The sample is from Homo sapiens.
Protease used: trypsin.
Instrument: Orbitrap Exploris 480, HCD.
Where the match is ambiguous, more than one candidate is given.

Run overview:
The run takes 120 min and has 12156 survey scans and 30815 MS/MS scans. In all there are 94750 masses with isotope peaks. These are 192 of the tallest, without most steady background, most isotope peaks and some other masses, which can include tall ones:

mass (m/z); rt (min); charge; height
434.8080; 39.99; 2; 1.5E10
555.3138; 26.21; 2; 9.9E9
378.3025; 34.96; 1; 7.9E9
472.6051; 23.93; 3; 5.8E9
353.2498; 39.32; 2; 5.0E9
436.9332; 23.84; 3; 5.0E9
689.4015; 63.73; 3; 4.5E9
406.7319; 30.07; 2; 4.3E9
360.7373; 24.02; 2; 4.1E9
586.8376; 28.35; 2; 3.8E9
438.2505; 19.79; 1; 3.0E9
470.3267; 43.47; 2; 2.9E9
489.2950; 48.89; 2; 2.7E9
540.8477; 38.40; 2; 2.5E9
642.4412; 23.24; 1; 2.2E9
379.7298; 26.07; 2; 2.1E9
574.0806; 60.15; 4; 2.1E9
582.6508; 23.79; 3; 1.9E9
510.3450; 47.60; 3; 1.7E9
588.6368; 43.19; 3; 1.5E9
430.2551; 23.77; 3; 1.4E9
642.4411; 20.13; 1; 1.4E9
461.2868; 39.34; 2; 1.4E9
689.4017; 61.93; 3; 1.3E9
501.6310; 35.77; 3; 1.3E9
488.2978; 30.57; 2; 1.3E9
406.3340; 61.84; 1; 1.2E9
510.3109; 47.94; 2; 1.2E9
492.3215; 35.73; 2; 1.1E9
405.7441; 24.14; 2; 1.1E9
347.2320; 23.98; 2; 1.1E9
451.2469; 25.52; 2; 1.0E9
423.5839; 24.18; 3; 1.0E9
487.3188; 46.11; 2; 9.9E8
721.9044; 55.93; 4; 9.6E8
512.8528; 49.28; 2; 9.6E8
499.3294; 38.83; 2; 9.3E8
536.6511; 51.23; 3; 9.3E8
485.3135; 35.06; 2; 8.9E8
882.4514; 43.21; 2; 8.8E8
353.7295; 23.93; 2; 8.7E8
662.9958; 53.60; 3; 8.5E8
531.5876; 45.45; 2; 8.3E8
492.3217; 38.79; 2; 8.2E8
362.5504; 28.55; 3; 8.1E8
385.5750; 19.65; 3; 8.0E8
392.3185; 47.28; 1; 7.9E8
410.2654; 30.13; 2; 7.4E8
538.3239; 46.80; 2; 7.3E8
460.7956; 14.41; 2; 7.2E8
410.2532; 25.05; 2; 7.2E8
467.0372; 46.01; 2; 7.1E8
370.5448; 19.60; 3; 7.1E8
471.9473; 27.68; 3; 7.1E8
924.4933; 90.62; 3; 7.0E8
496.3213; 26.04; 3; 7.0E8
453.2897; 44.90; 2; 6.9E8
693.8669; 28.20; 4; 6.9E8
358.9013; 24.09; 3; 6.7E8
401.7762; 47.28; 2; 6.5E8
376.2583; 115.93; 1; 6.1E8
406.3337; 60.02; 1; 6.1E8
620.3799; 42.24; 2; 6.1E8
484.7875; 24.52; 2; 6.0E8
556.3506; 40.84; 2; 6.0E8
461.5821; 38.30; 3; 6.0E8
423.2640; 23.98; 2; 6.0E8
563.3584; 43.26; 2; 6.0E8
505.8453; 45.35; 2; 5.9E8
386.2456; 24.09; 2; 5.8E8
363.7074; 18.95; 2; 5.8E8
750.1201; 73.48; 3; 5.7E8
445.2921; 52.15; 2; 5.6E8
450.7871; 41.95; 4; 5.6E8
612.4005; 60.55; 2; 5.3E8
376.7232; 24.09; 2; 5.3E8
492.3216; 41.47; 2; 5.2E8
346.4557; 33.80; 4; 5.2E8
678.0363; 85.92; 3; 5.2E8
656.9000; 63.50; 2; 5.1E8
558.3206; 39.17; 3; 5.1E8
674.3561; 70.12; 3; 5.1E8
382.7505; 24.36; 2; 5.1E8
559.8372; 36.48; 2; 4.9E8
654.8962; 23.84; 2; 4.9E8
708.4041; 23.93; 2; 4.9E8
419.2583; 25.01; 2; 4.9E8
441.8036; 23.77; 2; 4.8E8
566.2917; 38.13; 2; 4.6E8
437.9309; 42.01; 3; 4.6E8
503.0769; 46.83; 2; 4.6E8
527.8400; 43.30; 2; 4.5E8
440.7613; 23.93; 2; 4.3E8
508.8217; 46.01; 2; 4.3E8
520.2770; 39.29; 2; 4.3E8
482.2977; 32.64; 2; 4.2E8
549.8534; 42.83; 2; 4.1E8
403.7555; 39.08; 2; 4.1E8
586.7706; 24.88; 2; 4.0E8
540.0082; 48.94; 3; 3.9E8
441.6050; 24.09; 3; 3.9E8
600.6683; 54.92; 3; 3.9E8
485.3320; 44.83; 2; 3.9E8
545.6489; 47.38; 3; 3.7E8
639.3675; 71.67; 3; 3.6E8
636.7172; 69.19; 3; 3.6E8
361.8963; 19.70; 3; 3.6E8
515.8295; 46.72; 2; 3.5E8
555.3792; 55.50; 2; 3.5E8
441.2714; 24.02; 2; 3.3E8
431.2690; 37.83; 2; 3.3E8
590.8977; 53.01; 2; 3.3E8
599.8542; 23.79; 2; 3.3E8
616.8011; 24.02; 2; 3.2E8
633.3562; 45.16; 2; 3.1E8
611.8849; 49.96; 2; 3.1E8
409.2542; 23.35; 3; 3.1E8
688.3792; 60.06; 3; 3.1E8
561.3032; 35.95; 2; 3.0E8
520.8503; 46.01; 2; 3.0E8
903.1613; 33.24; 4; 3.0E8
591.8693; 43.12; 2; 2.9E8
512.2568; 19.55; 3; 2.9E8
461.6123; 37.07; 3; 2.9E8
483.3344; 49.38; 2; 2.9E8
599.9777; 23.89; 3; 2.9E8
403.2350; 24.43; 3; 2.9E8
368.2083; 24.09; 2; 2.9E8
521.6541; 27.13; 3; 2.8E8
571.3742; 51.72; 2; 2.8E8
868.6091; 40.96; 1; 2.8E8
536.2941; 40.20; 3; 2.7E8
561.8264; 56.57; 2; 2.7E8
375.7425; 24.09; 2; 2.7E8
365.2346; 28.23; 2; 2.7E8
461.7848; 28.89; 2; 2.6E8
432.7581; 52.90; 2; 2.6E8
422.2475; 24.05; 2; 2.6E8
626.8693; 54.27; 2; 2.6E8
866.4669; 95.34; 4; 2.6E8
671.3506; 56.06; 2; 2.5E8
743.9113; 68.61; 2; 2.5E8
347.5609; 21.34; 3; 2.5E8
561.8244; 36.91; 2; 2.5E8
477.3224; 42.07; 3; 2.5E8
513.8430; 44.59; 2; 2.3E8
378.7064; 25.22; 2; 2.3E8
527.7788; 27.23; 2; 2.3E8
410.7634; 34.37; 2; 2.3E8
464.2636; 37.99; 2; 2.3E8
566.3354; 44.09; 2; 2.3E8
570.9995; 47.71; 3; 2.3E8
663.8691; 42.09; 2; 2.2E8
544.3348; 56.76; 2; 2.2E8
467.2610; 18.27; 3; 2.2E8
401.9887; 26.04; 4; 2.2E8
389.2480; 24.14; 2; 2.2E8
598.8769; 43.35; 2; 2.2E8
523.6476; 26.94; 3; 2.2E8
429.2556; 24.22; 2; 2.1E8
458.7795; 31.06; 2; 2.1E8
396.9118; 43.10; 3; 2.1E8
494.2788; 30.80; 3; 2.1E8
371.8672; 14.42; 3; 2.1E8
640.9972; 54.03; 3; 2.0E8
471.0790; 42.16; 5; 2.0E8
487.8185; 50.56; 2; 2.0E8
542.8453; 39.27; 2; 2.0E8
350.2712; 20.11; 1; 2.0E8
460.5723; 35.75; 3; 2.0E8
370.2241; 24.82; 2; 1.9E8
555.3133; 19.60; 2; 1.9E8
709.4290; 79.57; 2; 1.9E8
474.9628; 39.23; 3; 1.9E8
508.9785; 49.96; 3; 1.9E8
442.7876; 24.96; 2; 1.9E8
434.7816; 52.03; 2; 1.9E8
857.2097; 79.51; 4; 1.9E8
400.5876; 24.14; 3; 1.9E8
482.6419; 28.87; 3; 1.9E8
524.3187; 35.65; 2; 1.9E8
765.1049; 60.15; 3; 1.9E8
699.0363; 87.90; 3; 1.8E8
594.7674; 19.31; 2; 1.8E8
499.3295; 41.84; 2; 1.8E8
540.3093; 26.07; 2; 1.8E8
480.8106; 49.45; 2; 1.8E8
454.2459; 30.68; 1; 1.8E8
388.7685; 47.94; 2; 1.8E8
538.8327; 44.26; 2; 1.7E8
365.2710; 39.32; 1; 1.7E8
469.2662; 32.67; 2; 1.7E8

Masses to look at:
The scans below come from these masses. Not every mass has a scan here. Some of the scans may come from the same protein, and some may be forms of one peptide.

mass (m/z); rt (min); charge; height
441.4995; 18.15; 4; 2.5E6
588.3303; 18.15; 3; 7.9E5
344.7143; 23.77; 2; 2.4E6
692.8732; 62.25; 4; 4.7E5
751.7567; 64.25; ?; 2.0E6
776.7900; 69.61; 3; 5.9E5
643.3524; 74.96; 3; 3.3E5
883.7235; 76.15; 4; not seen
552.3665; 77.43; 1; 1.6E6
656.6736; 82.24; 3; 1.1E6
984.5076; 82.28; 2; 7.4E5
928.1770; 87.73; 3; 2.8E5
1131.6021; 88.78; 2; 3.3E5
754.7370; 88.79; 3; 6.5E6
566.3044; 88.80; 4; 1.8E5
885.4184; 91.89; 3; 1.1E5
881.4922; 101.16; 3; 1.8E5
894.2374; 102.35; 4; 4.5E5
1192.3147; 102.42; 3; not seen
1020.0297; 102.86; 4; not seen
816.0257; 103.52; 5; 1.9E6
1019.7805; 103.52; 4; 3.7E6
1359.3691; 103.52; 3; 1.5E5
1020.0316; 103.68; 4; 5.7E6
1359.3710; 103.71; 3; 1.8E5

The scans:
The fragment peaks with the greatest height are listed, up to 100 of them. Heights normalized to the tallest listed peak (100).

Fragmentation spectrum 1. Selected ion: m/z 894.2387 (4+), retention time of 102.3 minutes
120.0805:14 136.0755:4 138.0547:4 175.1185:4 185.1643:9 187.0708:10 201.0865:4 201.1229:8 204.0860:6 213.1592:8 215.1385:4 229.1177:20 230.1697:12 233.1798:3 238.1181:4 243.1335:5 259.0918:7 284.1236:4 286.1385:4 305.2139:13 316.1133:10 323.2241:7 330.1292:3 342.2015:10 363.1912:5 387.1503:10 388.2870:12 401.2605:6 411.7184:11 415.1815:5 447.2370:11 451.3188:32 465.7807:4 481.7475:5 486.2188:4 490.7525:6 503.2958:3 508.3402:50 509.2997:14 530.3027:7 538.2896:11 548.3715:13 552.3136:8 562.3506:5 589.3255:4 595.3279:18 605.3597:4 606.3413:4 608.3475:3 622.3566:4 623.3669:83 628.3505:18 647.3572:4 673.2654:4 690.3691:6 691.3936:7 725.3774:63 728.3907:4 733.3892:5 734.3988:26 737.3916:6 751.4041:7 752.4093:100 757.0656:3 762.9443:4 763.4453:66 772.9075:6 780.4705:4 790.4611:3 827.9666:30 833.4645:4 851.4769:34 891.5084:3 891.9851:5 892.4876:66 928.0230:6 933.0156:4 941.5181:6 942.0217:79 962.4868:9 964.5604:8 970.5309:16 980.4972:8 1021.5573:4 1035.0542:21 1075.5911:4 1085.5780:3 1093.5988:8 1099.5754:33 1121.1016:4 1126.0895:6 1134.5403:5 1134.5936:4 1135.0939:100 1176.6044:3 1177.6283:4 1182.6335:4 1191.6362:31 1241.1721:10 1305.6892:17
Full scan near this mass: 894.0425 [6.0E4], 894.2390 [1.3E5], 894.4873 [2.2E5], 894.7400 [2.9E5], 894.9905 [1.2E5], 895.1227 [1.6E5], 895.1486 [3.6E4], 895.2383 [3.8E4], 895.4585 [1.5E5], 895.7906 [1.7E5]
Best match: [+304.2071]-SGFEPASLK[+304.2071]EEVGEEAIVELVEN[+0.9840]GK[+304.2071], 99%
Protein: Myosin-9 (MYH9, P35579)
Annotated peaks:
y1	451.3188
y2	508.3402
y3	623.3669
y4	752.4093
y5	851.4769
y6	964.5604
b4	725.3774
b7	980.4972
b9(2+)	763.4453
b10(2+)	827.9666
b11(2+)	892.4876
b12(2+)	942.0217
b13(2+)	970.5309
b14(2+)	1035.0542
b15(2+)	1099.5754
b16(2+)	1135.0939
b17(2+)	1191.6362
b18(2+)	1241.1721
b19(2+)	1305.6892
y3-H2O	605.3597
y3-NH3	606.3413
y4-H2O	734.3988
y5-H2O	833.4645
b7-H2O	962.4868
b12-H2O(2+)	933.0156
b16-H2O(2+)	1126.0895
b17-H2O(2+)	1182.6335
int(IV-CO)	185.1643
int(GE)	187.0708
int(EA)	201.0865
int(SL)	201.1229
int(IV)	213.1592
int(EL-CO)	215.1385
int(EV)	229.1177
int(EL)	243.1335
int(EE)	259.0918
int(EVG)	286.1385
int(GEE)	316.1133
int(EEA)	330.1292
int(IVE)	342.2015
int(GEEA)	387.1503
int(EEVG)	415.1815
int(K[+304.2071]E)	562.3506
int(K[+304.2071]EE)	691.3936
int(K[+304.2071]EEV)	790.4611
immonium F	120.0805
tag ion	305.2139

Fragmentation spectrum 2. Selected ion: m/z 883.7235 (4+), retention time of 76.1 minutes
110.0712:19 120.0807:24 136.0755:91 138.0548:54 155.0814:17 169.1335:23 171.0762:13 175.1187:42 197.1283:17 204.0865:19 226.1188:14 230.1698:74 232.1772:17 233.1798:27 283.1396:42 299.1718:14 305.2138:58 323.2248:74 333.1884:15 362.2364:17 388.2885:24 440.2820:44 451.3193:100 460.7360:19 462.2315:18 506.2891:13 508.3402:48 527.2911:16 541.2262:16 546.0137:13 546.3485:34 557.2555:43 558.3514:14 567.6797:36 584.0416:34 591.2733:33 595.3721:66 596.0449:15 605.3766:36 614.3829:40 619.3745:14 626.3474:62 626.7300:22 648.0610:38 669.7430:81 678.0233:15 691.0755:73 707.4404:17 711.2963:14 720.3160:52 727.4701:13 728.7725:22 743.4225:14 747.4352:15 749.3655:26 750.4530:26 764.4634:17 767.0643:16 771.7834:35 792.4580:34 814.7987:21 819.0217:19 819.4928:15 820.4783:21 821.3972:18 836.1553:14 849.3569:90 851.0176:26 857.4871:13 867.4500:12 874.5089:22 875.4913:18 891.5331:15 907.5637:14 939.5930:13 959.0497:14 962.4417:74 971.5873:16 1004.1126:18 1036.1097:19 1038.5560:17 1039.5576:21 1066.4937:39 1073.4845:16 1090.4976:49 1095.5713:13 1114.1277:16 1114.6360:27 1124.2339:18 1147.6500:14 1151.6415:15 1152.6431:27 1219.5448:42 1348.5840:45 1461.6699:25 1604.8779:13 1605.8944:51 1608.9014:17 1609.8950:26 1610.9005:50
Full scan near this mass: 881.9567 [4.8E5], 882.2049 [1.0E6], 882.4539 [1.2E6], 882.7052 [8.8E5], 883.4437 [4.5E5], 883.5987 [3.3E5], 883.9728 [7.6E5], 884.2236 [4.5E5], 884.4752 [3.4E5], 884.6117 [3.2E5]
Best match: unassigned

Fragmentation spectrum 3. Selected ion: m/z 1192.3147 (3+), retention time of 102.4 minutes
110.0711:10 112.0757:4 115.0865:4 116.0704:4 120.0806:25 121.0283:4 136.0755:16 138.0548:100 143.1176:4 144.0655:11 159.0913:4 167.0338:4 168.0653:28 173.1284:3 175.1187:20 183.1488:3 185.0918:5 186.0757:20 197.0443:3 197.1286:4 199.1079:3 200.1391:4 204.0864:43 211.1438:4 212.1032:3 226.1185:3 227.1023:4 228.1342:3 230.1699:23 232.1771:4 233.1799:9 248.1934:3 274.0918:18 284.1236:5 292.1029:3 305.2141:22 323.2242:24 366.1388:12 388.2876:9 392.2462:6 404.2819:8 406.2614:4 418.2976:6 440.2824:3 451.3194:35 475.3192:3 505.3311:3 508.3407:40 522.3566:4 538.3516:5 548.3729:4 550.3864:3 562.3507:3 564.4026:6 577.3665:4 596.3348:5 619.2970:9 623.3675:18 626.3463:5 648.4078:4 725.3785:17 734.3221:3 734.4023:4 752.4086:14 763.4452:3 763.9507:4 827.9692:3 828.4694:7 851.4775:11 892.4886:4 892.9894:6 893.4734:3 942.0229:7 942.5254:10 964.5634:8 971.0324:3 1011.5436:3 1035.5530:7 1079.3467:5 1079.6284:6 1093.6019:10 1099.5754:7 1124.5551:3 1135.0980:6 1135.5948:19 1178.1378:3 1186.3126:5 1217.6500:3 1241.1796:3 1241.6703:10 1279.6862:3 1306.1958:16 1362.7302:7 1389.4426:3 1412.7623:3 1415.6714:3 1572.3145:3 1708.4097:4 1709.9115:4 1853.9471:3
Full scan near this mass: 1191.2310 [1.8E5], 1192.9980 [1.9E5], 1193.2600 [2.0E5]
Best match: [+304.2071]-SGFEPASLK[+304.2071]EEVGEEAIVELVEN[+0.9840]GK[+304.2071] with an M+1 precursor, 90%
Protein: Myosin-9 (MYH9, P35579)
Annotated peaks:
y1	451.3194
y2	508.3407
y3	623.3675
y4	752.4086
y5	851.4775
y6	964.5634
b1	392.2462
b3	596.3348
b4	725.3785
b6	893.4734
b9(2+)	763.4452
b10(2+)	827.9692
b11(2+)	892.4886
b12(2+)	942.0229
b15(2+)	1099.5754
b16(2+)	1135.0980
b18(2+)	1241.1796
y4-H2O	734.4023
parent-NH3(3+)	1186.3126
immonium F	120.0806
tag ion	305.2141
b9(2+) 13C	763.9507
b10(2+) 13C	828.4694
b11(2+) 13C	892.9894
b12(2+) 13C	942.5254
b16(2+) 13C	1135.5948

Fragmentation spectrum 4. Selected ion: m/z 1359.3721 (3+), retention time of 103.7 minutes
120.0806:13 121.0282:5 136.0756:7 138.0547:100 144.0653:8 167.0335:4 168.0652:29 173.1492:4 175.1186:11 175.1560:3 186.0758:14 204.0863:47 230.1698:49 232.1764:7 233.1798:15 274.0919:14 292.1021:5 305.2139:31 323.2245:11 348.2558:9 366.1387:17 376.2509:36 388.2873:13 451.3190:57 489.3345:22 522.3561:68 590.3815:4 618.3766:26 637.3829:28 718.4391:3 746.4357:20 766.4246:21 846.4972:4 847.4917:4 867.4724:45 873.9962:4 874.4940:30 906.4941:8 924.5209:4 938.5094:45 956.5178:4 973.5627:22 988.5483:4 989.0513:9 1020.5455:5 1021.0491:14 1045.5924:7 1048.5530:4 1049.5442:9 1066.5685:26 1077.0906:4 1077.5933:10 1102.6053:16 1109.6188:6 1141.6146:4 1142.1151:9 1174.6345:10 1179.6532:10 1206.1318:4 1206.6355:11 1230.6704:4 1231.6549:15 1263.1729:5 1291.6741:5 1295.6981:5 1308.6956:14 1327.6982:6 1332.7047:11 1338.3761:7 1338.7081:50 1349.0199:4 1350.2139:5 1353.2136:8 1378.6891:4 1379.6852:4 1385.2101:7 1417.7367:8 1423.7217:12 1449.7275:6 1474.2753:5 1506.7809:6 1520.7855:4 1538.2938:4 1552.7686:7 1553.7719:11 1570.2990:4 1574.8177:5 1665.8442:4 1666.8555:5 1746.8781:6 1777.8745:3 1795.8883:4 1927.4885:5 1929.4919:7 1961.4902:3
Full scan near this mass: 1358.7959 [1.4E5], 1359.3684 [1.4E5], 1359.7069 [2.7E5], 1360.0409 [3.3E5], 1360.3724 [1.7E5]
Best match: [+304.2071]-ALEQQVEEM[+15.9949]K[+304.2071]TQLEELEDELQATEDAK[+304.2071], 99%
Protein: Myosin-9 (MYH9, P35579)
Annotated peaks:
y1	451.3190
y2	522.3561
y3	637.3829
y4	766.4246
y5	867.4724
y6	938.5094
y7	1066.5685
y8	1179.6532
y9	1308.6956
y10	1423.7217
y11	1552.7686
y12	1665.8442
b1	376.2509
b2	489.3345
b3	618.3766
b4	746.4357
b5	874.4940
b6	973.5627
b7	1102.6053
b8	1231.6549
b9	1378.6891
b11(2+)	956.5178
b12(2+)	1020.5455
b13(2+)	1077.0906
b14(2+)	1141.6146
b15(2+)	1206.1318
b25(2+)	1777.8745
y7-H2O	1048.5530
y7-NH3	1049.5442
y9-NH3	1291.6741
a1	348.2558
a3	590.3815
a4	718.4391
a5	846.4972
tag ion	305.2139
b13(2+) 13C	1077.5933
b14(2+) 13C	1142.1151
b15(2+) 13C	1206.6355
b9 13C	1379.6852
y11 13C	1553.7719
y12 13C	1666.8555

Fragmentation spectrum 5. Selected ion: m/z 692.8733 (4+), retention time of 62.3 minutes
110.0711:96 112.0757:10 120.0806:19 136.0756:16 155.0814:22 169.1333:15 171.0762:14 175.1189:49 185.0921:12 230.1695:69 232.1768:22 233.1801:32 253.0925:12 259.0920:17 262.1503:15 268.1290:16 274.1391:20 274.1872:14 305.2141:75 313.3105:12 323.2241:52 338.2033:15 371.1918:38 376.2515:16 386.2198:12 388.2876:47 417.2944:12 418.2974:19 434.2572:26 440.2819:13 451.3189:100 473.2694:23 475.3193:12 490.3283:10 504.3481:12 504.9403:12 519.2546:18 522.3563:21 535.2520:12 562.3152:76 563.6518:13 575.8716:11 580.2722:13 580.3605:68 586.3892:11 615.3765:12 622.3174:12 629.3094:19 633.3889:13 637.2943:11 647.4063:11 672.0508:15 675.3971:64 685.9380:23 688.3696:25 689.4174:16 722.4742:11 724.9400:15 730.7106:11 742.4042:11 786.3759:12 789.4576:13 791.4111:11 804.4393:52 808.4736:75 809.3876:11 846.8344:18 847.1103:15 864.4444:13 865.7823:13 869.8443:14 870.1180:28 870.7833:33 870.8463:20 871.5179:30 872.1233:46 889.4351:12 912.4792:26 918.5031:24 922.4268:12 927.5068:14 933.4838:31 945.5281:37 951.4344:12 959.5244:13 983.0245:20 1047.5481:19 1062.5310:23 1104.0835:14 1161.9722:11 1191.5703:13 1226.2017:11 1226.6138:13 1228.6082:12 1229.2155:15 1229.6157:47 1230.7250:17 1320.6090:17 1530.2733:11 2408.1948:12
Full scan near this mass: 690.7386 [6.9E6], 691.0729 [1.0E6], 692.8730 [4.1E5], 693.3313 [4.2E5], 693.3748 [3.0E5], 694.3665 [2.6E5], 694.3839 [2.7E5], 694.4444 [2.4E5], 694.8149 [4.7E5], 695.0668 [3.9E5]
Best match: [+304.2071]-EQLEEEEEAK[+304.2071]HN[+0.9840]LEK[+304.2071], 95%
Protein: Myosin-9 (MYH9, P35579)
Annotated peaks:
y1	451.3189
y2	580.3605
y4	808.4736
y5	945.5281
y5(2+)	473.2694
y6(2+)	689.4174
y7(2+)	724.9400
y8(2+)	789.4576
y10(2+)	918.5031
y11(2+)	983.0245
y12(2+)	1047.5481
y13(2+)	1104.0835
b1	434.2572
b2	562.3152
b3	675.3971
b4	804.4393
b5	933.4838
b6	1062.5310
b7	1191.5703
b8	1320.6090
b10(2+)	912.4792
a3	647.4063
parent-H2O(4+)	688.3696
int(QLE)	371.1918
int(EAK[+304.2071]-H2O)	615.3765
int(EAK[+304.2071])	633.3889
immonium H	110.0711
tag ion	305.2141

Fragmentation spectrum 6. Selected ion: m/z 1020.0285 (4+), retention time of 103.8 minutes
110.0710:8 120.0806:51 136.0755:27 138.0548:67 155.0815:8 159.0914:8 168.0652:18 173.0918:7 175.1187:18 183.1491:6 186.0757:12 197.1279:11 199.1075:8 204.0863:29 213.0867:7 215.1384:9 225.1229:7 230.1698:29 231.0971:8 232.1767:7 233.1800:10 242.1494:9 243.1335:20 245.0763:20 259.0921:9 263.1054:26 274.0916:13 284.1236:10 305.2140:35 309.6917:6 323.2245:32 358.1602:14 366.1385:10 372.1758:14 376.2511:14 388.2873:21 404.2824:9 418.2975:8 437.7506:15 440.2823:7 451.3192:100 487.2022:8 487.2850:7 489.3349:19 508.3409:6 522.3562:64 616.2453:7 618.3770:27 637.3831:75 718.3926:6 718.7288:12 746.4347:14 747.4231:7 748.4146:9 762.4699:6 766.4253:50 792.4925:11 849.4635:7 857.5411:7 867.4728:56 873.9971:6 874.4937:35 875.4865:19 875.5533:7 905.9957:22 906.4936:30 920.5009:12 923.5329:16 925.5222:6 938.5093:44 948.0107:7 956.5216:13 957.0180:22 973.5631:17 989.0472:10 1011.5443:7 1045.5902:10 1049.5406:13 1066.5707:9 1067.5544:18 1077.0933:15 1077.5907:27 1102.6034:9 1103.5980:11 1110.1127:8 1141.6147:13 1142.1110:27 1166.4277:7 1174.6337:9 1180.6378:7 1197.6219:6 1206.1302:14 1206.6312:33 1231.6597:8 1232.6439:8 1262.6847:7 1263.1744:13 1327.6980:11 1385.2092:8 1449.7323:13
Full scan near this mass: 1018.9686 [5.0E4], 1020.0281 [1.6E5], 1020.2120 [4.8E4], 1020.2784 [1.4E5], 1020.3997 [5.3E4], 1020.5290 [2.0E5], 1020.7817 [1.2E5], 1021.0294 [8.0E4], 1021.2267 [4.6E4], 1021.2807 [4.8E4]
Best match: [+304.2071]-ALEQQVEEM[+15.9949]K[+304.2071]TQLEELEDELQATEDAK[+304.2071] with an M+1 precursor, 45%; alternatively [+304.2071]-ALEQQVEEM[+15.9949]K[+304.2071]TQLEELEDELQ[+0.9840]ATEDAK[+304.2071], 25%; alternatively [+304.2071]-ALEQQVEEM[+15.9949]K[+304.2071]TQ[+0.9840]LEELEDELQATEDAK[+304.2071], 10%
Protein: Myosin-9 (MYH9, P35579)
Annotated peaks (first sequence):
y1	451.3192
y2	522.3562
y3	637.3831
y4	766.4253
y5	867.4728
y6	938.5093
y7	1066.5707
b1	376.2511
b2	489.3349
b3	618.3770
b4	746.4347
b5	874.4937
b6	973.5631
b7	1102.6034
b10(2+)	905.9957
b11(2+)	956.5216
b13(2+)	1077.0933
b14(2+)	1141.6147
b15(2+)	1206.1302
b16(2+)	1262.6847
y4-H2O	748.4146
y5-H2O	849.4635
y6-H2O	920.5009
y7-NH3	1049.5406
b11-NH3(2+)	948.0107
b12-H2O(2+)	1011.5443
b15-NH3(2+)	1197.6219
int(VEE)	358.1602
int(LEE)	372.1758
int(ELED)	487.2022
tag ion	305.2140
b10(2+) 13C	906.4936
b11(2+) 13C	957.0180
b13(2+) 13C	1077.5907
b7 13C	1103.5980
b14(2+) 13C	1142.1110
b15(2+) 13C	1206.6312

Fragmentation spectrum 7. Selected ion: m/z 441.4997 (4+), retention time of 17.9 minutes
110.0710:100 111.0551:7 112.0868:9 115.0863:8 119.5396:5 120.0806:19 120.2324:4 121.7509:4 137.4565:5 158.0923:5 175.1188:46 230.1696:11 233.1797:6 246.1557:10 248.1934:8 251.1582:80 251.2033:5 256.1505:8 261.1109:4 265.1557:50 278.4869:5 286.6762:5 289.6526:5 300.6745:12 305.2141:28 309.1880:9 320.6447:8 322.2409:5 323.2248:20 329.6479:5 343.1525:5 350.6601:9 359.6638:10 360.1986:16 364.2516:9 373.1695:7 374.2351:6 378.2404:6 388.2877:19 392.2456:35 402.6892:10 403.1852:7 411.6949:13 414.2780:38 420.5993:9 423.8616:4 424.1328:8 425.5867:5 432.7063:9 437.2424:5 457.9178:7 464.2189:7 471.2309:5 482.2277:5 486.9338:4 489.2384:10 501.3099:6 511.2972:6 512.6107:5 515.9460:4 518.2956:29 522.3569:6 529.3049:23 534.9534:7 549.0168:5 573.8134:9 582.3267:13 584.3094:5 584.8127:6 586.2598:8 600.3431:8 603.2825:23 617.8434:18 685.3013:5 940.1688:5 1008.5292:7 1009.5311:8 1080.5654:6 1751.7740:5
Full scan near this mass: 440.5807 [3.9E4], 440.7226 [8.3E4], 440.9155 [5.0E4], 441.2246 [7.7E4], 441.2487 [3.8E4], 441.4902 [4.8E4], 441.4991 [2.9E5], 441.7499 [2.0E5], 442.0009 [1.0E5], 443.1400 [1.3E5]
Best match: [+304.2071]-SHAQK[+304.2071]NENAR, 99%
Protein: Myosin-9 (MYH9, P35579)
Annotated peaks:
y1	175.1188
y2	246.1557
y3	360.1986
y4	489.2384
y5	603.2825
y6(2+)	518.2956
y7(2+)	582.3267
y8(2+)	617.8434
y9(3+)	457.9178
b1	392.2456
b2	529.3049
b2(2+)	265.1557
b3	600.3431
b3(2+)	300.6745
b6(3+)	425.5867
y1-NH3	158.0923
y4-H2O	471.2309
y5-NH3	586.2598
y7-NH3(2+)	573.8134
b2-H2O	511.2972
b2-H2O(2+)	256.1505
a1	364.2516
a2	501.3099
parent-NH3(4+)	437.2424
immonium H	110.0710
immonium R-NH3	112.0868
tag ion	305.2141

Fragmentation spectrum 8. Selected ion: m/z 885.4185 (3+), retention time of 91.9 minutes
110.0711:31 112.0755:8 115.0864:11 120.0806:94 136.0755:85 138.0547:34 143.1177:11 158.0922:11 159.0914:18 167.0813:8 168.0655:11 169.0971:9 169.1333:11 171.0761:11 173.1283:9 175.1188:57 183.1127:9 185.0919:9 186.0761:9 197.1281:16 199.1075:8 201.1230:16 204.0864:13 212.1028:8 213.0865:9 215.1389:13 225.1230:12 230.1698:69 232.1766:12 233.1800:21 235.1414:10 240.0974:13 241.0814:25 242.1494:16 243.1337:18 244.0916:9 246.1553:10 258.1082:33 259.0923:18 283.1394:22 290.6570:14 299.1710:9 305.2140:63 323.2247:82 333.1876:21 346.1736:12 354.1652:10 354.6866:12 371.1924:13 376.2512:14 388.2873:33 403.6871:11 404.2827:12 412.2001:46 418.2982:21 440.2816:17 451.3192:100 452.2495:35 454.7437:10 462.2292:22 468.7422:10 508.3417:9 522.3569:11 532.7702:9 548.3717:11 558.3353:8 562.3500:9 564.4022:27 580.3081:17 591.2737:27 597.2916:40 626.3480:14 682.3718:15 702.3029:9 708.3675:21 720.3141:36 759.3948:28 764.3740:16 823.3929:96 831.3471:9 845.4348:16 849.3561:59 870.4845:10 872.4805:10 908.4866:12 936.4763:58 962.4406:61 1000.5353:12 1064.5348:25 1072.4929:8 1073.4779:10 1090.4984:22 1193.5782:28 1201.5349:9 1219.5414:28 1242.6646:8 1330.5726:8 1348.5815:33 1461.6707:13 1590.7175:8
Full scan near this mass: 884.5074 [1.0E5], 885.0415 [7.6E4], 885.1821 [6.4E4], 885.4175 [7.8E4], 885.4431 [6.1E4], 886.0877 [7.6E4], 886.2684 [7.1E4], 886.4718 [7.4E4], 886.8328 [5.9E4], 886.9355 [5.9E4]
Best match: [+304.2071]-M[+15.9949]QQN[+0.9840]IQELEEQLEEEESAR, 99%
Protein: Myosin-9 (MYH9, P35579)
Annotated peaks:
y1	175.1188
y2	246.1553
y3	333.1876
y4	462.2292
y5	591.2737
y6	720.3141
y7	849.3561
y8	962.4406
y9	1090.4984
y10	1219.5414
y11	1348.5815
y12	1461.6707
y13	1590.7175
b1	452.2495
b2	580.3081
b3	708.3675
b4	823.3929
b5	936.4763
b6	1064.5348
b7	1193.5782
y1-NH3	158.0922
y6-H2O	702.3029
y7-H2O	831.3471
y9-H2O	1072.4929
y9-NH3	1073.4779
y10-H2O	1201.5349
y11-H2O	1330.5726
b4-CH4SO	759.3948
b5-CH4SO	872.4805
b6-CH4SO	1000.5353
b8-CH4SO	1242.6646
a5	908.4866
int(IQE)	371.1924
tag ion	305.2140

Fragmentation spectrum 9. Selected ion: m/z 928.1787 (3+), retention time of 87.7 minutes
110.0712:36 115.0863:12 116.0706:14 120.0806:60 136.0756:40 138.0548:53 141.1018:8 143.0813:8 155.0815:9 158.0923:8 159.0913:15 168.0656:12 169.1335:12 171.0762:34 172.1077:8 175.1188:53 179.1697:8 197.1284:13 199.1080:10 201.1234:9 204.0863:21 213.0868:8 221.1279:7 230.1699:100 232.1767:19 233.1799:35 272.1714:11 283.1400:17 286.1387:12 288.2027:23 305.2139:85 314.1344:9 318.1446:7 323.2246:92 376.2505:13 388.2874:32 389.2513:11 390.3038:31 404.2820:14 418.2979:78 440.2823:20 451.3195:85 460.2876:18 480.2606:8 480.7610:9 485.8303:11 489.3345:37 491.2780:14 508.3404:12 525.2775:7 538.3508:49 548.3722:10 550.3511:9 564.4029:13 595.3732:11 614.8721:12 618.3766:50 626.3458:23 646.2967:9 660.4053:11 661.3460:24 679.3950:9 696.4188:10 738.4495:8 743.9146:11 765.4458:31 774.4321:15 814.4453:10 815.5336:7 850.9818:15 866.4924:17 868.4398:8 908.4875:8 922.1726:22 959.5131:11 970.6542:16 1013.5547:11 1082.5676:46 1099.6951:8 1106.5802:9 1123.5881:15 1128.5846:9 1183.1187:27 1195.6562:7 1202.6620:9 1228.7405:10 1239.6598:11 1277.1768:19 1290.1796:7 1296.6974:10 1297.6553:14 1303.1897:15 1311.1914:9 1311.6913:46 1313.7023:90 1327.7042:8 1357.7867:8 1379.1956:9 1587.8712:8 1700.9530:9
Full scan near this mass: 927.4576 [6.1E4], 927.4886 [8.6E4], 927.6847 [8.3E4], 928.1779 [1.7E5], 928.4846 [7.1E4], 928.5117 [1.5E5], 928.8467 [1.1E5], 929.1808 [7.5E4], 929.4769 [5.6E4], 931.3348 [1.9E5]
Best match: [+304.2071]-IAEFTTN[+0.9840]LTEEEEK[+304.2071]SK[+304.2071], 99%
Protein: Myosin-9 (MYH9, P35579)
Annotated peaks:
y1	451.3195
y2	538.3508
y3	970.6542
y3(2+)	485.8303
y4	1099.6951
y4(2+)	550.3511
y5	1228.7405
y5(2+)	614.8721
y6	1357.7867
y6(2+)	679.3950
y7(2+)	743.9146
y8	1587.8712
y9	1700.9530
y9(2+)	850.9818
y10(2+)	908.4875
y15(2+)	1183.1187
b1	418.2979
b2	489.3345
b3	618.3766
b4	765.4458
b5	866.4924
b7	1082.5676
b8	1195.6562
b9	1296.6974
a1	390.3038
parent-H2O(3+)	922.1726
immonium F	120.0806
tag ion	305.2139

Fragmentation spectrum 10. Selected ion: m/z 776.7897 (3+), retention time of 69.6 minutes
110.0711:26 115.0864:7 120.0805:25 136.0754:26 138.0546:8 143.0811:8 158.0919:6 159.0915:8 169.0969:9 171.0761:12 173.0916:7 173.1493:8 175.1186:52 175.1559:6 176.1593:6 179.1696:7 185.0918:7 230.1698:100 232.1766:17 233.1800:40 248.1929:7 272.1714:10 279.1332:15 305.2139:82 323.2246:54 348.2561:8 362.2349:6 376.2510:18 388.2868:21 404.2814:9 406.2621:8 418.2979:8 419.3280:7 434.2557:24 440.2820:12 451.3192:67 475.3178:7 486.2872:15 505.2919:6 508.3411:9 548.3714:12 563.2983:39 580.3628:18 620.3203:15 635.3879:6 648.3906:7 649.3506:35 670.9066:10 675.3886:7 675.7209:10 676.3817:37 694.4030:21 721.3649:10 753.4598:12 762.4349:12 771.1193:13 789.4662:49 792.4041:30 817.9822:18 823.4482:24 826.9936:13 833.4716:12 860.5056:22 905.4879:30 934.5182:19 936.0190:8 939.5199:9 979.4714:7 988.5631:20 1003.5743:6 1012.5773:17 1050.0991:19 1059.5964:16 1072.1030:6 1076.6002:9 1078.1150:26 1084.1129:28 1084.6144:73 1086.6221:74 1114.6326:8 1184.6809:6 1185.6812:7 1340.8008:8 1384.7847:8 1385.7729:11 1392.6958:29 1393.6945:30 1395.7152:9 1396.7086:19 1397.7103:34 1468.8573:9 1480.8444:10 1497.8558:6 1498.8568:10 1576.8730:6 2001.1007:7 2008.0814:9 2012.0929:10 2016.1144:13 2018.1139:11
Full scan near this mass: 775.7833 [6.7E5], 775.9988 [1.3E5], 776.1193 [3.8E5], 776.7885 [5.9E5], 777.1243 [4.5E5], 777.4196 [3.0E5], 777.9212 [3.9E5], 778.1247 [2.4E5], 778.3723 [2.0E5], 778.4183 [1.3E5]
Best match: [+304.2071]-EEILAQAK[+304.2071]E[+14.0157]NEK[+304.2071], 80%
Protein: Myosin-9 (MYH9, P35579), if the peptide is right
Annotated peaks:
y1	451.3192
y2	580.3628
y3	694.4030
y5(2+)	635.3879
y6	1340.8008
y6(2+)	670.9066
y7	1468.8573
y9(2+)	826.9936
b1	434.2557
b2	563.2983
b3	676.3817
b4	789.4662
b5	860.5056
b6	988.5631
b7	1059.5964
b9(2+)	817.9822
b11(2+)	939.5199
a1	406.2621
a3	648.3906
parent-NH3(3+)	771.1193
tag ion	305.2139

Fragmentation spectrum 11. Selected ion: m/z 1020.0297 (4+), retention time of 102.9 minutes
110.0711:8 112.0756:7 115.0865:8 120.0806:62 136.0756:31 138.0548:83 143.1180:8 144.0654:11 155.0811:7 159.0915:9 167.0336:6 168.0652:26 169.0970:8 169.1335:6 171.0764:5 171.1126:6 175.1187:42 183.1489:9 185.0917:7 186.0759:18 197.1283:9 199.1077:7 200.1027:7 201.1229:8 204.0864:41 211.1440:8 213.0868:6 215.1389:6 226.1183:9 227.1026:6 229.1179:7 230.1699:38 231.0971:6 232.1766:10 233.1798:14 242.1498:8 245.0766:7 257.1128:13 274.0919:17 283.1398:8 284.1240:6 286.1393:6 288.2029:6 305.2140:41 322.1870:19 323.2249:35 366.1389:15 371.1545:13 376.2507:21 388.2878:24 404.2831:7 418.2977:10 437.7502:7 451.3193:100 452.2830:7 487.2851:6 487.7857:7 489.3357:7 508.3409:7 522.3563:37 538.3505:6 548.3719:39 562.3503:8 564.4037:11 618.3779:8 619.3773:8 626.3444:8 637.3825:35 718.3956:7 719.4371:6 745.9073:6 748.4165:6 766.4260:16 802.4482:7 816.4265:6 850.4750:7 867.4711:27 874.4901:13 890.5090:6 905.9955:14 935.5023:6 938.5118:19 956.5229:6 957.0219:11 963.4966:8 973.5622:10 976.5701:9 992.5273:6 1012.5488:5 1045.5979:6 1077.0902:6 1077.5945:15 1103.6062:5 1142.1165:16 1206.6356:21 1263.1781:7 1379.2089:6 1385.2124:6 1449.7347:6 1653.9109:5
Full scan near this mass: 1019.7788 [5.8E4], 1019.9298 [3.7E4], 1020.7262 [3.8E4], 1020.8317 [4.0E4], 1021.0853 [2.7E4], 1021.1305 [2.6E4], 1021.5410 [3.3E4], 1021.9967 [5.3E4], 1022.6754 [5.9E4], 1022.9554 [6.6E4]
Best match: [+304.2071]-ALEQQVEEM[+15.9949]K[+304.2071]TQLEELEDELQATEDAK[+304.2071] with an M+1 precursor, 60%; alternatively [+304.2071]-ALEQQVEEM[+15.9949]K[+304.2071]TQ[+0.9840]LEELEDELQATEDAK[+304.2071], 25%
The extra dalton could be deamidation or an isotope peak.
Protein: Myosin-9 (MYH9, P35579)
Annotated peaks (first sequence):
y1	451.3193
y2	522.3563
y3	637.3825
y4	766.4260
y5	867.4711
y6	938.5118
b1	376.2507
b2	489.3357
b3	618.3779
b5	874.4901
b6	973.5622
b10(2+)	905.9955
b11(2+)	956.5229
b13(2+)	1077.0902
y3-H2O	619.3773
y4-H2O	748.4165
tag ion	305.2140
b11(2+) 13C	957.0219
b13(2+) 13C	1077.5945

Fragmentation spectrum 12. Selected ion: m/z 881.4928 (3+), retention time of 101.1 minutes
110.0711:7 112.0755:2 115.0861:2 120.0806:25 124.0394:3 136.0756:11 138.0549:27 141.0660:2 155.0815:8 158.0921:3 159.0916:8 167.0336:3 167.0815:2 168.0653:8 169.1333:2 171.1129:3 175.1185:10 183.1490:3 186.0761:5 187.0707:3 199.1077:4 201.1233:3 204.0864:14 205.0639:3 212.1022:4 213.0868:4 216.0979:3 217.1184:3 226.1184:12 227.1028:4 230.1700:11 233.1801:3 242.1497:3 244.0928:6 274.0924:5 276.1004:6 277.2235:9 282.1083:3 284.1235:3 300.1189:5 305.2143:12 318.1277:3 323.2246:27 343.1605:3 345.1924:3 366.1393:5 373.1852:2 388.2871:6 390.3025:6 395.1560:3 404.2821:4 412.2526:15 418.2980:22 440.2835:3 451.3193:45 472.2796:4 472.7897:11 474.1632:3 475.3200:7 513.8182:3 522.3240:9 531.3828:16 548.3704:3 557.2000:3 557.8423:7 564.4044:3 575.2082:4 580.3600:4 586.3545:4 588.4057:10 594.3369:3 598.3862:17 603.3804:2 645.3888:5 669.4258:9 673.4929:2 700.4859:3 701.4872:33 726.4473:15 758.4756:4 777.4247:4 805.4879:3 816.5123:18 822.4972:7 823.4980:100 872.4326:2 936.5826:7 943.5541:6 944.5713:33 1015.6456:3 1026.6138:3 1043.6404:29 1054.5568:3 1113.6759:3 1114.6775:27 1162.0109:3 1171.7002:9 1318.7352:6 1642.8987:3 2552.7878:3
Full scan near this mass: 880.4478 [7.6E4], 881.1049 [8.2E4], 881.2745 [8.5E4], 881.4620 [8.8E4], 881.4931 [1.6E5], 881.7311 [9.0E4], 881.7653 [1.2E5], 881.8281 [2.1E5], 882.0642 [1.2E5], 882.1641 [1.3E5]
Best match: [+304.2071]-IIGLDQVAGM[+15.9949]SETALPGAFK[+304.2071], 99%
Protein: Myosin-9 (MYH9, P35579)
Annotated peaks:
y1	451.3193
y2	598.3862
y3	669.4258
y4	726.4473
y5	823.4980
y5(2+)	412.2526
y6	936.5826
b1	418.2980
b2	531.3828
b3	588.4057
b4	701.4872
b5	816.5123
b6	944.5713
b7	1043.6404
b8	1114.6775
b9	1171.7002
b10	1318.7352
b7-NH3	1026.6138
b14-CH4SO	1642.8987
a1	390.3025
a4	673.4929
a7	1015.6456
int(PG)	155.0815
int(IG)	171.1129
int(GM[+15.9949])	205.0639
int(DQ-CO)	216.0979
int(PGA)	226.1184
int(DQ)	244.0928
int(AGM[+15.9949])	276.1004
int(SET-H2O)	300.1189
int(SET)	318.1277
int(DQV)	343.1605
int(PGAF)	373.1852
immonium F	120.0806
tag ion	305.2143

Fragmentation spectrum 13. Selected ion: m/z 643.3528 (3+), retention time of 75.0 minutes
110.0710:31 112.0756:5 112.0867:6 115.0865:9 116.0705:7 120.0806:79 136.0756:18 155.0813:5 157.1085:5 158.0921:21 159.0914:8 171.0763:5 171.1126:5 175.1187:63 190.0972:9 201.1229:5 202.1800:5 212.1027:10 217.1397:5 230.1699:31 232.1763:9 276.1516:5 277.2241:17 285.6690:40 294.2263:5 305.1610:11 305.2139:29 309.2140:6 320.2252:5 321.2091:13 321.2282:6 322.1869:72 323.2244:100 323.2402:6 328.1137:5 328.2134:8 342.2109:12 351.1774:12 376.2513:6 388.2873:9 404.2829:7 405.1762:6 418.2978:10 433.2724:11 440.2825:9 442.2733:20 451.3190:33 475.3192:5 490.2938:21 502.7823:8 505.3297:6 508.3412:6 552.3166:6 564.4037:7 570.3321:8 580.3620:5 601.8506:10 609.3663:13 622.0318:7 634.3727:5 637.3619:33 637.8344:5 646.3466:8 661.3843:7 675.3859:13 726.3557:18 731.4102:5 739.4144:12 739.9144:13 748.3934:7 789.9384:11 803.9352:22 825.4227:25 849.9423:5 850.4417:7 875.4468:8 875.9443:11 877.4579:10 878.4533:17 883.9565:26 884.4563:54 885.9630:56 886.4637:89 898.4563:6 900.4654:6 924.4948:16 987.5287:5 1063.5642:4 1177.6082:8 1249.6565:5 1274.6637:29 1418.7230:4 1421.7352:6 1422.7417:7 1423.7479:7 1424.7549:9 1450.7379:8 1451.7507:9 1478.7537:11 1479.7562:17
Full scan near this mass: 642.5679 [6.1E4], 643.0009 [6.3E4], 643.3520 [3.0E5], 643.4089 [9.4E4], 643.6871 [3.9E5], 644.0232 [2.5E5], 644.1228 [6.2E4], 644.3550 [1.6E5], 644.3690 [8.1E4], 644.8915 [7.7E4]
Best match: [+304.2071]-QGFPNRVVFQEFR, 99%
Protein: Myosin-9 (MYH9, P35579)
Annotated peaks:
y1	175.1187
y2	322.1869
y5	726.3557
y6	825.4227
y7	924.4948
y10(2+)	646.3466
y12(2+)	748.3934
b1	433.2724
b2	490.2938
b3	637.3619
b6(2+)	502.7823
b7(2+)	552.3166
b8(2+)	601.8506
b9(2+)	675.3859
b10(2+)	739.4144
b11(2+)	803.9352
y1-H2O	157.1085
y1-NH3	158.0921
y2-NH3	305.1610
y8-NH3	1063.5642
y9-NH3	1177.6082
y10-NH3	1274.6637
y10-NH3(2+)	637.8344
y11-NH3	1421.7352
y12-NH3	1478.7537
b6-NH3	987.5287
a3	609.3663
int(FQE)	405.1762
immonium R-NH3	112.0867
immonium F	120.0806
tag ion	305.2139
b10(2+) 13C	739.9144
y11-NH3 13C	1422.7417
y11-NH3 13C2	1423.7479
y11-NH3 13C3	1424.7549
y12-NH3 13C	1479.7562

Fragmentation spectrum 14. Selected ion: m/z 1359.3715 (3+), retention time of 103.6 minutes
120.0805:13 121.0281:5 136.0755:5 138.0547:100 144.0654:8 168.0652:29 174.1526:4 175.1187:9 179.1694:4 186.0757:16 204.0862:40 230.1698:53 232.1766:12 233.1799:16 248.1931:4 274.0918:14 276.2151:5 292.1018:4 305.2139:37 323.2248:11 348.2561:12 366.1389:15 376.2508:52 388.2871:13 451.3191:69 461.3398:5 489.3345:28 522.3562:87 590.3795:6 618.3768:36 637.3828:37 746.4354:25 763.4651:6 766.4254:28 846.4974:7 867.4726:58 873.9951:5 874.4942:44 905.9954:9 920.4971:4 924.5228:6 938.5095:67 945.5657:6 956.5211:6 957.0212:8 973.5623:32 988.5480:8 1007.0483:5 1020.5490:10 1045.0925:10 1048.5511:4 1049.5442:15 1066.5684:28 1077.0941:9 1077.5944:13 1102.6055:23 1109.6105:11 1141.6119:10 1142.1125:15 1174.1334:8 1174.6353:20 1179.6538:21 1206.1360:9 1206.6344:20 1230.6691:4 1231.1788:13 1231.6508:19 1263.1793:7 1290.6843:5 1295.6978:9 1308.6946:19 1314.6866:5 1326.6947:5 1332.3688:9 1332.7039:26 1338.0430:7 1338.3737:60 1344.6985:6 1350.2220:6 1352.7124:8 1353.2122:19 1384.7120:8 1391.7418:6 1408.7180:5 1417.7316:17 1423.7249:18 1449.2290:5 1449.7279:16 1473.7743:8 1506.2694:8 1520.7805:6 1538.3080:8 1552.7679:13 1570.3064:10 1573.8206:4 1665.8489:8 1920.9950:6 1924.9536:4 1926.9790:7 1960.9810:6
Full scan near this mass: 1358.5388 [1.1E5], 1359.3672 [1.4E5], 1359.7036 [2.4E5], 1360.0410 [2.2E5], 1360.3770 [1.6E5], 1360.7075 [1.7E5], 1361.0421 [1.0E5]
The same precursor as scan 4 and at about the same time. Recurring here: that scan's y5, y6, y7, y8, y9, y10, y11 and y12.
Best match: [+304.2071]-ALEQQVEEM[+15.9949]K[+304.2071]TQLEELEDELQATEDAK[+304.2071], 99%
Protein: Myosin-9 (MYH9, P35579)
Annotated peaks:
y1	451.3191
y2	522.3562
y3	637.3828
y4	766.4254
y5	867.4726
y6	938.5095
y7	1066.5684
y8	1179.6538
y9	1308.6946
y10	1423.7249
y11	1552.7679
y12	1665.8489
b1	376.2508
b2	489.3345
b3	618.3768
b4	746.4354
b5	874.4942
b6	973.5623
b7	1102.6055
b8	1231.6508
b10(2+)	905.9954
b11(2+)	956.5211
b12(2+)	1020.5490
b13(2+)	1077.0941
b14(2+)	1141.6119
b15(2+)	1206.1360
b18(2+)	1384.7120
b19(2+)	1449.2290
y6-H2O	920.4971
y7-H2O	1048.5511
y7-NH3	1049.5442
y9-H2O	1290.6843
b9-CH4SO	1314.6866
a1	348.2561
a2	461.3398
a3	590.3795
a5	846.4974
a6	945.5657
parent-CH4SO(3+)	1338.0430
tag ion	305.2139
b11(2+) 13C	957.0212
b13(2+) 13C	1077.5944
b14(2+) 13C	1142.1125
b15(2+) 13C	1206.6344
b19(2+) 13C	1449.7279

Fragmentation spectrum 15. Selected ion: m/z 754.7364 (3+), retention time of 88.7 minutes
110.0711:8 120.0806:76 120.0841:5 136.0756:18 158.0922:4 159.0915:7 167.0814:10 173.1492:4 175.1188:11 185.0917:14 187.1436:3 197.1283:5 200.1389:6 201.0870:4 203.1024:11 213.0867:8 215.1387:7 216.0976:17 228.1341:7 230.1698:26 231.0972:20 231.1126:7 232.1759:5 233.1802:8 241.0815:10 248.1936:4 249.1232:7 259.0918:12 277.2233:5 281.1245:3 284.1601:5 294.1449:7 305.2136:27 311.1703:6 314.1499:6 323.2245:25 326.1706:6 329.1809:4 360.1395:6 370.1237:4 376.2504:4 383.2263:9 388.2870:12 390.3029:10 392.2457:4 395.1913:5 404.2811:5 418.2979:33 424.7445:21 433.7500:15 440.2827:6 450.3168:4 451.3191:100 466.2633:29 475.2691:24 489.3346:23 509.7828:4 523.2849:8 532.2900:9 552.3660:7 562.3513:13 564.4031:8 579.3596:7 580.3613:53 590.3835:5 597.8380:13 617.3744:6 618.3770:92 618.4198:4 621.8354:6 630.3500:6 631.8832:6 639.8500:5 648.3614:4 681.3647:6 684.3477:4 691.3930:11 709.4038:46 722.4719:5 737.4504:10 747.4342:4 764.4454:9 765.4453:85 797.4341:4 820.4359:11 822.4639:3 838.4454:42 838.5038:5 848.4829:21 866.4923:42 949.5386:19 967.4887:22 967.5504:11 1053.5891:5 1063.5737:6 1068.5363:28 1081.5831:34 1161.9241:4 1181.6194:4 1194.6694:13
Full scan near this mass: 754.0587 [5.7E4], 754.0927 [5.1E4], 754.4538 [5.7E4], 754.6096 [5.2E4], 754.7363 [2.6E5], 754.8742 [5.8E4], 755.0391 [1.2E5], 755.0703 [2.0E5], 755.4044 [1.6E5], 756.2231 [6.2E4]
Against scan 9, this peptide measures about 520.33 Da lighter. Recurring here: scan 9's b1, b2, b3, b4, b5 and y1.
Best match: [+304.2071]-IAEFTTNLTEEEEK[+304.2071], 99%
Protein: Myosin-9 (MYH9, P35579)
Annotated peaks:
y1	451.3191
y2	580.3613
y3	709.4038
y4	838.4454
y5	967.4887
y6	1068.5363
y7	1181.6194
b1	418.2979
b2	489.3346
b3	618.3770
b4	765.4453
b5	866.4923
b7	1081.5831
b8	1194.6694
y2-H2O	562.3513
y3-H2O	691.3930
y4-H2O	820.4359
b4-H2O	747.4342
b5-H2O	848.4829
b6-H2O	949.5386
b7-H2O	1063.5737
a1	390.3029
a3	590.3835
a4	737.4504
a5	838.5038
a7	1053.5891
int(TT-H2O)	185.0917
int(LT-CO)	187.1436
int(LT-H2O)	197.1283
int(NL-CO)	200.1389
int(AE)	201.0870
int(TT)	203.1024
int(TE-H2O)	213.0867
int(LT)	215.1387
int(TN)	216.0976
int(NL)	228.1341
int(TE)	231.0972
int(FT-H2O)	231.1126
int(EE-H2O)	241.0815
int(FT)	249.1232
int(EE)	259.0918
int(TNL-H2O)	311.1703
int(TNL)	329.1809
int(TEE)	360.1395
immonium F	120.0806
tag ion	305.2136

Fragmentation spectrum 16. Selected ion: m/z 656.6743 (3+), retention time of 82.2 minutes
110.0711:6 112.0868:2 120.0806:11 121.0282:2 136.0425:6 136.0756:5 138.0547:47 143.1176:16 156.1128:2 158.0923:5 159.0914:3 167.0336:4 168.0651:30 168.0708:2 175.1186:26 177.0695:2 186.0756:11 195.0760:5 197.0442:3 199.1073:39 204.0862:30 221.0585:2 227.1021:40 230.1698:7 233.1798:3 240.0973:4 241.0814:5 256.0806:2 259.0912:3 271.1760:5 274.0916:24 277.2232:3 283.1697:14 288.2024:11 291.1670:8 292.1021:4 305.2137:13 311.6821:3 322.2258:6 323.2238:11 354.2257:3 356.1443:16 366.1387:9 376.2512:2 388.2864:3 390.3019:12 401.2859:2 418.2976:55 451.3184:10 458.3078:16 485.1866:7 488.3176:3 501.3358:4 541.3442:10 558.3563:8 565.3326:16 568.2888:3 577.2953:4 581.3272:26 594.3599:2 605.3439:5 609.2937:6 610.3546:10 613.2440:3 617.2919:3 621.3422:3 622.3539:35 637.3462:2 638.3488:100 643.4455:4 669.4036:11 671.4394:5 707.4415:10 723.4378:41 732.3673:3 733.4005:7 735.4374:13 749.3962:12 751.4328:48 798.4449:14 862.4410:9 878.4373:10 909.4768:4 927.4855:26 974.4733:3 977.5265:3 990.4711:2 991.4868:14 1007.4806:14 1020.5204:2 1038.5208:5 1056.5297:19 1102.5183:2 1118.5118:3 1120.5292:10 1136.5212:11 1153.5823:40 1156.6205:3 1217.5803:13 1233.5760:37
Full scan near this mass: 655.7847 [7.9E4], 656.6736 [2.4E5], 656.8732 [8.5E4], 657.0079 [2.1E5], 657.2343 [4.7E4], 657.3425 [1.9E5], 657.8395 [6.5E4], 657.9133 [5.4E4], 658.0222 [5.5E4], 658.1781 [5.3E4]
Best match: [+304.2071]-IM[+31.9898]GIPEEEQM[+15.9949]GLLR, 90%
Protein: Myosin-9 (MYH9, P35579)
Annotated peaks:
y1	175.1186
y2	288.2024
y3	401.2859
y4	458.3078
y5	605.3439
y6	733.4005
y7	862.4410
y8	991.4868
y9	1120.5292
y10	1217.5803
y10(2+)	609.2937
b1	418.2976
b2	581.3272
b3	638.3488
b4	751.4328
b6	977.5265
y1-NH3	158.0923
y2-NH3	271.1760
y5-CH4SO	541.3442
y6-CH4SO	669.4036
y7-CH4SO	798.4449
y8-CH4SO	927.4855
y9-CH4SO	1056.5297
y9-H2O	1102.5183
y10-CH4SO	1153.5823
y10-CH4SO(2+)	577.2953
a1	390.3019
a3	610.3546
a4	723.4378
int(PEE)	356.1443
int(PEEE)	485.1866
int(PEEEQ)	613.2440
immonium R-NH3	112.0868
tag ion	305.2137

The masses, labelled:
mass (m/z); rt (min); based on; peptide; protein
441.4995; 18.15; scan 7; [+304.2071]-SHAQK[+304.2071]NENAR; MYH9
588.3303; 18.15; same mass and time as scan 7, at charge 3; [+304.2071]-SHAQK[+304.2071]NENAR; MYH9
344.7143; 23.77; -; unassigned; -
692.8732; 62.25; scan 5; [+304.2071]-EQLEEEEEAK[+304.2071]HN[+0.9840]LEK[+304.2071]; MYH9
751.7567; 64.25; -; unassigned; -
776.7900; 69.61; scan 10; [+304.2071]-EEILAQAK[+304.2071]E[+14.0157]NEK[+304.2071] (uncertain); MYH9, if the peptide is right
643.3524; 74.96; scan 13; [+304.2071]-QGFPNRVVFQEFR; MYH9
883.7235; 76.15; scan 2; unassigned; -
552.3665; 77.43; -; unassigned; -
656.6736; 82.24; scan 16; [+304.2071]-IM[+31.9898]GIPEEEQM[+15.9949]GLLR; MYH9
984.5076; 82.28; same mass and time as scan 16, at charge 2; [+304.2071]-IM[+31.9898]GIPEEEQM[+15.9949]GLLR; MYH9
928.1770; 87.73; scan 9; [+304.2071]-IAEFTTN[+0.9840]LTEEEEK[+304.2071]SK[+304.2071]; MYH9
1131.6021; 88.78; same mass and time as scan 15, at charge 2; [+304.2071]-IAEFTTNLTEEEEK[+304.2071]; MYH9
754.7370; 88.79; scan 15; [+304.2071]-IAEFTTNLTEEEEK[+304.2071]; MYH9
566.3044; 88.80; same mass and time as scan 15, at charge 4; [+304.2071]-IAEFTTNLTEEEEK[+304.2071]; MYH9
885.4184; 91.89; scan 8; [+304.2071]-M[+15.9949]QQN[+0.9840]IQELEEQLEEEESAR; MYH9
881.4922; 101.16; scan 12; [+304.2071]-IIGLDQVAGM[+15.9949]SETALPGAFK[+304.2071]; MYH9
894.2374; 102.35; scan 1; [+304.2071]-SGFEPASLK[+304.2071]EEVGEEAIVELVEN[+0.9840]GK[+304.2071]; MYH9
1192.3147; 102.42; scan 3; [+304.2071]-SGFEPASLK[+304.2071]EEVGEEAIVELVEN[+0.9840]GK[+304.2071] with an M+1 precursor; MYH9
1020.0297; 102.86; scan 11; [+304.2071]-ALEQQVEEM[+15.9949]K[+304.2071]TQLEELEDELQATEDAK[+304.2071] with an M+1 precursor (uncertain); MYH9
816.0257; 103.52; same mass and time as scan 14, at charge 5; [+304.2071]-ALEQQVEEM[+15.9949]K[+304.2071]TQLEELEDELQATEDAK[+304.2071]; MYH9
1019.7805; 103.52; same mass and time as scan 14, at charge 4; [+304.2071]-ALEQQVEEM[+15.9949]K[+304.2071]TQLEELEDELQATEDAK[+304.2071]; MYH9
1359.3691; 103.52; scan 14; [+304.2071]-ALEQQVEEM[+15.9949]K[+304.2071]TQLEELEDELQATEDAK[+304.2071]; MYH9
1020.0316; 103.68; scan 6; [+304.2071]-ALEQQVEEM[+15.9949]K[+304.2071]TQLEELEDELQATEDAK[+304.2071] with an M+1 precursor (modification uncertain); MYH9
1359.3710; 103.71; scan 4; [+304.2071]-ALEQQVEEM[+15.9949]K[+304.2071]TQLEELEDELQATEDAK[+304.2071]; MYH9

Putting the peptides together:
- Scans 1, 3, 4, 5, 6, 7, 8, 9, 11, 12, 13, 14, 15 and 16: 10 peptides of Myosin-9 (MYH9, P35579). These scans cover residues 39-63, 328-341, 618-637, 706-718, 941-959, 1001-1016, 1343-1357, 1529-1555 and 1771-1780 of its 1960 residues. Scan 10 may belong here too.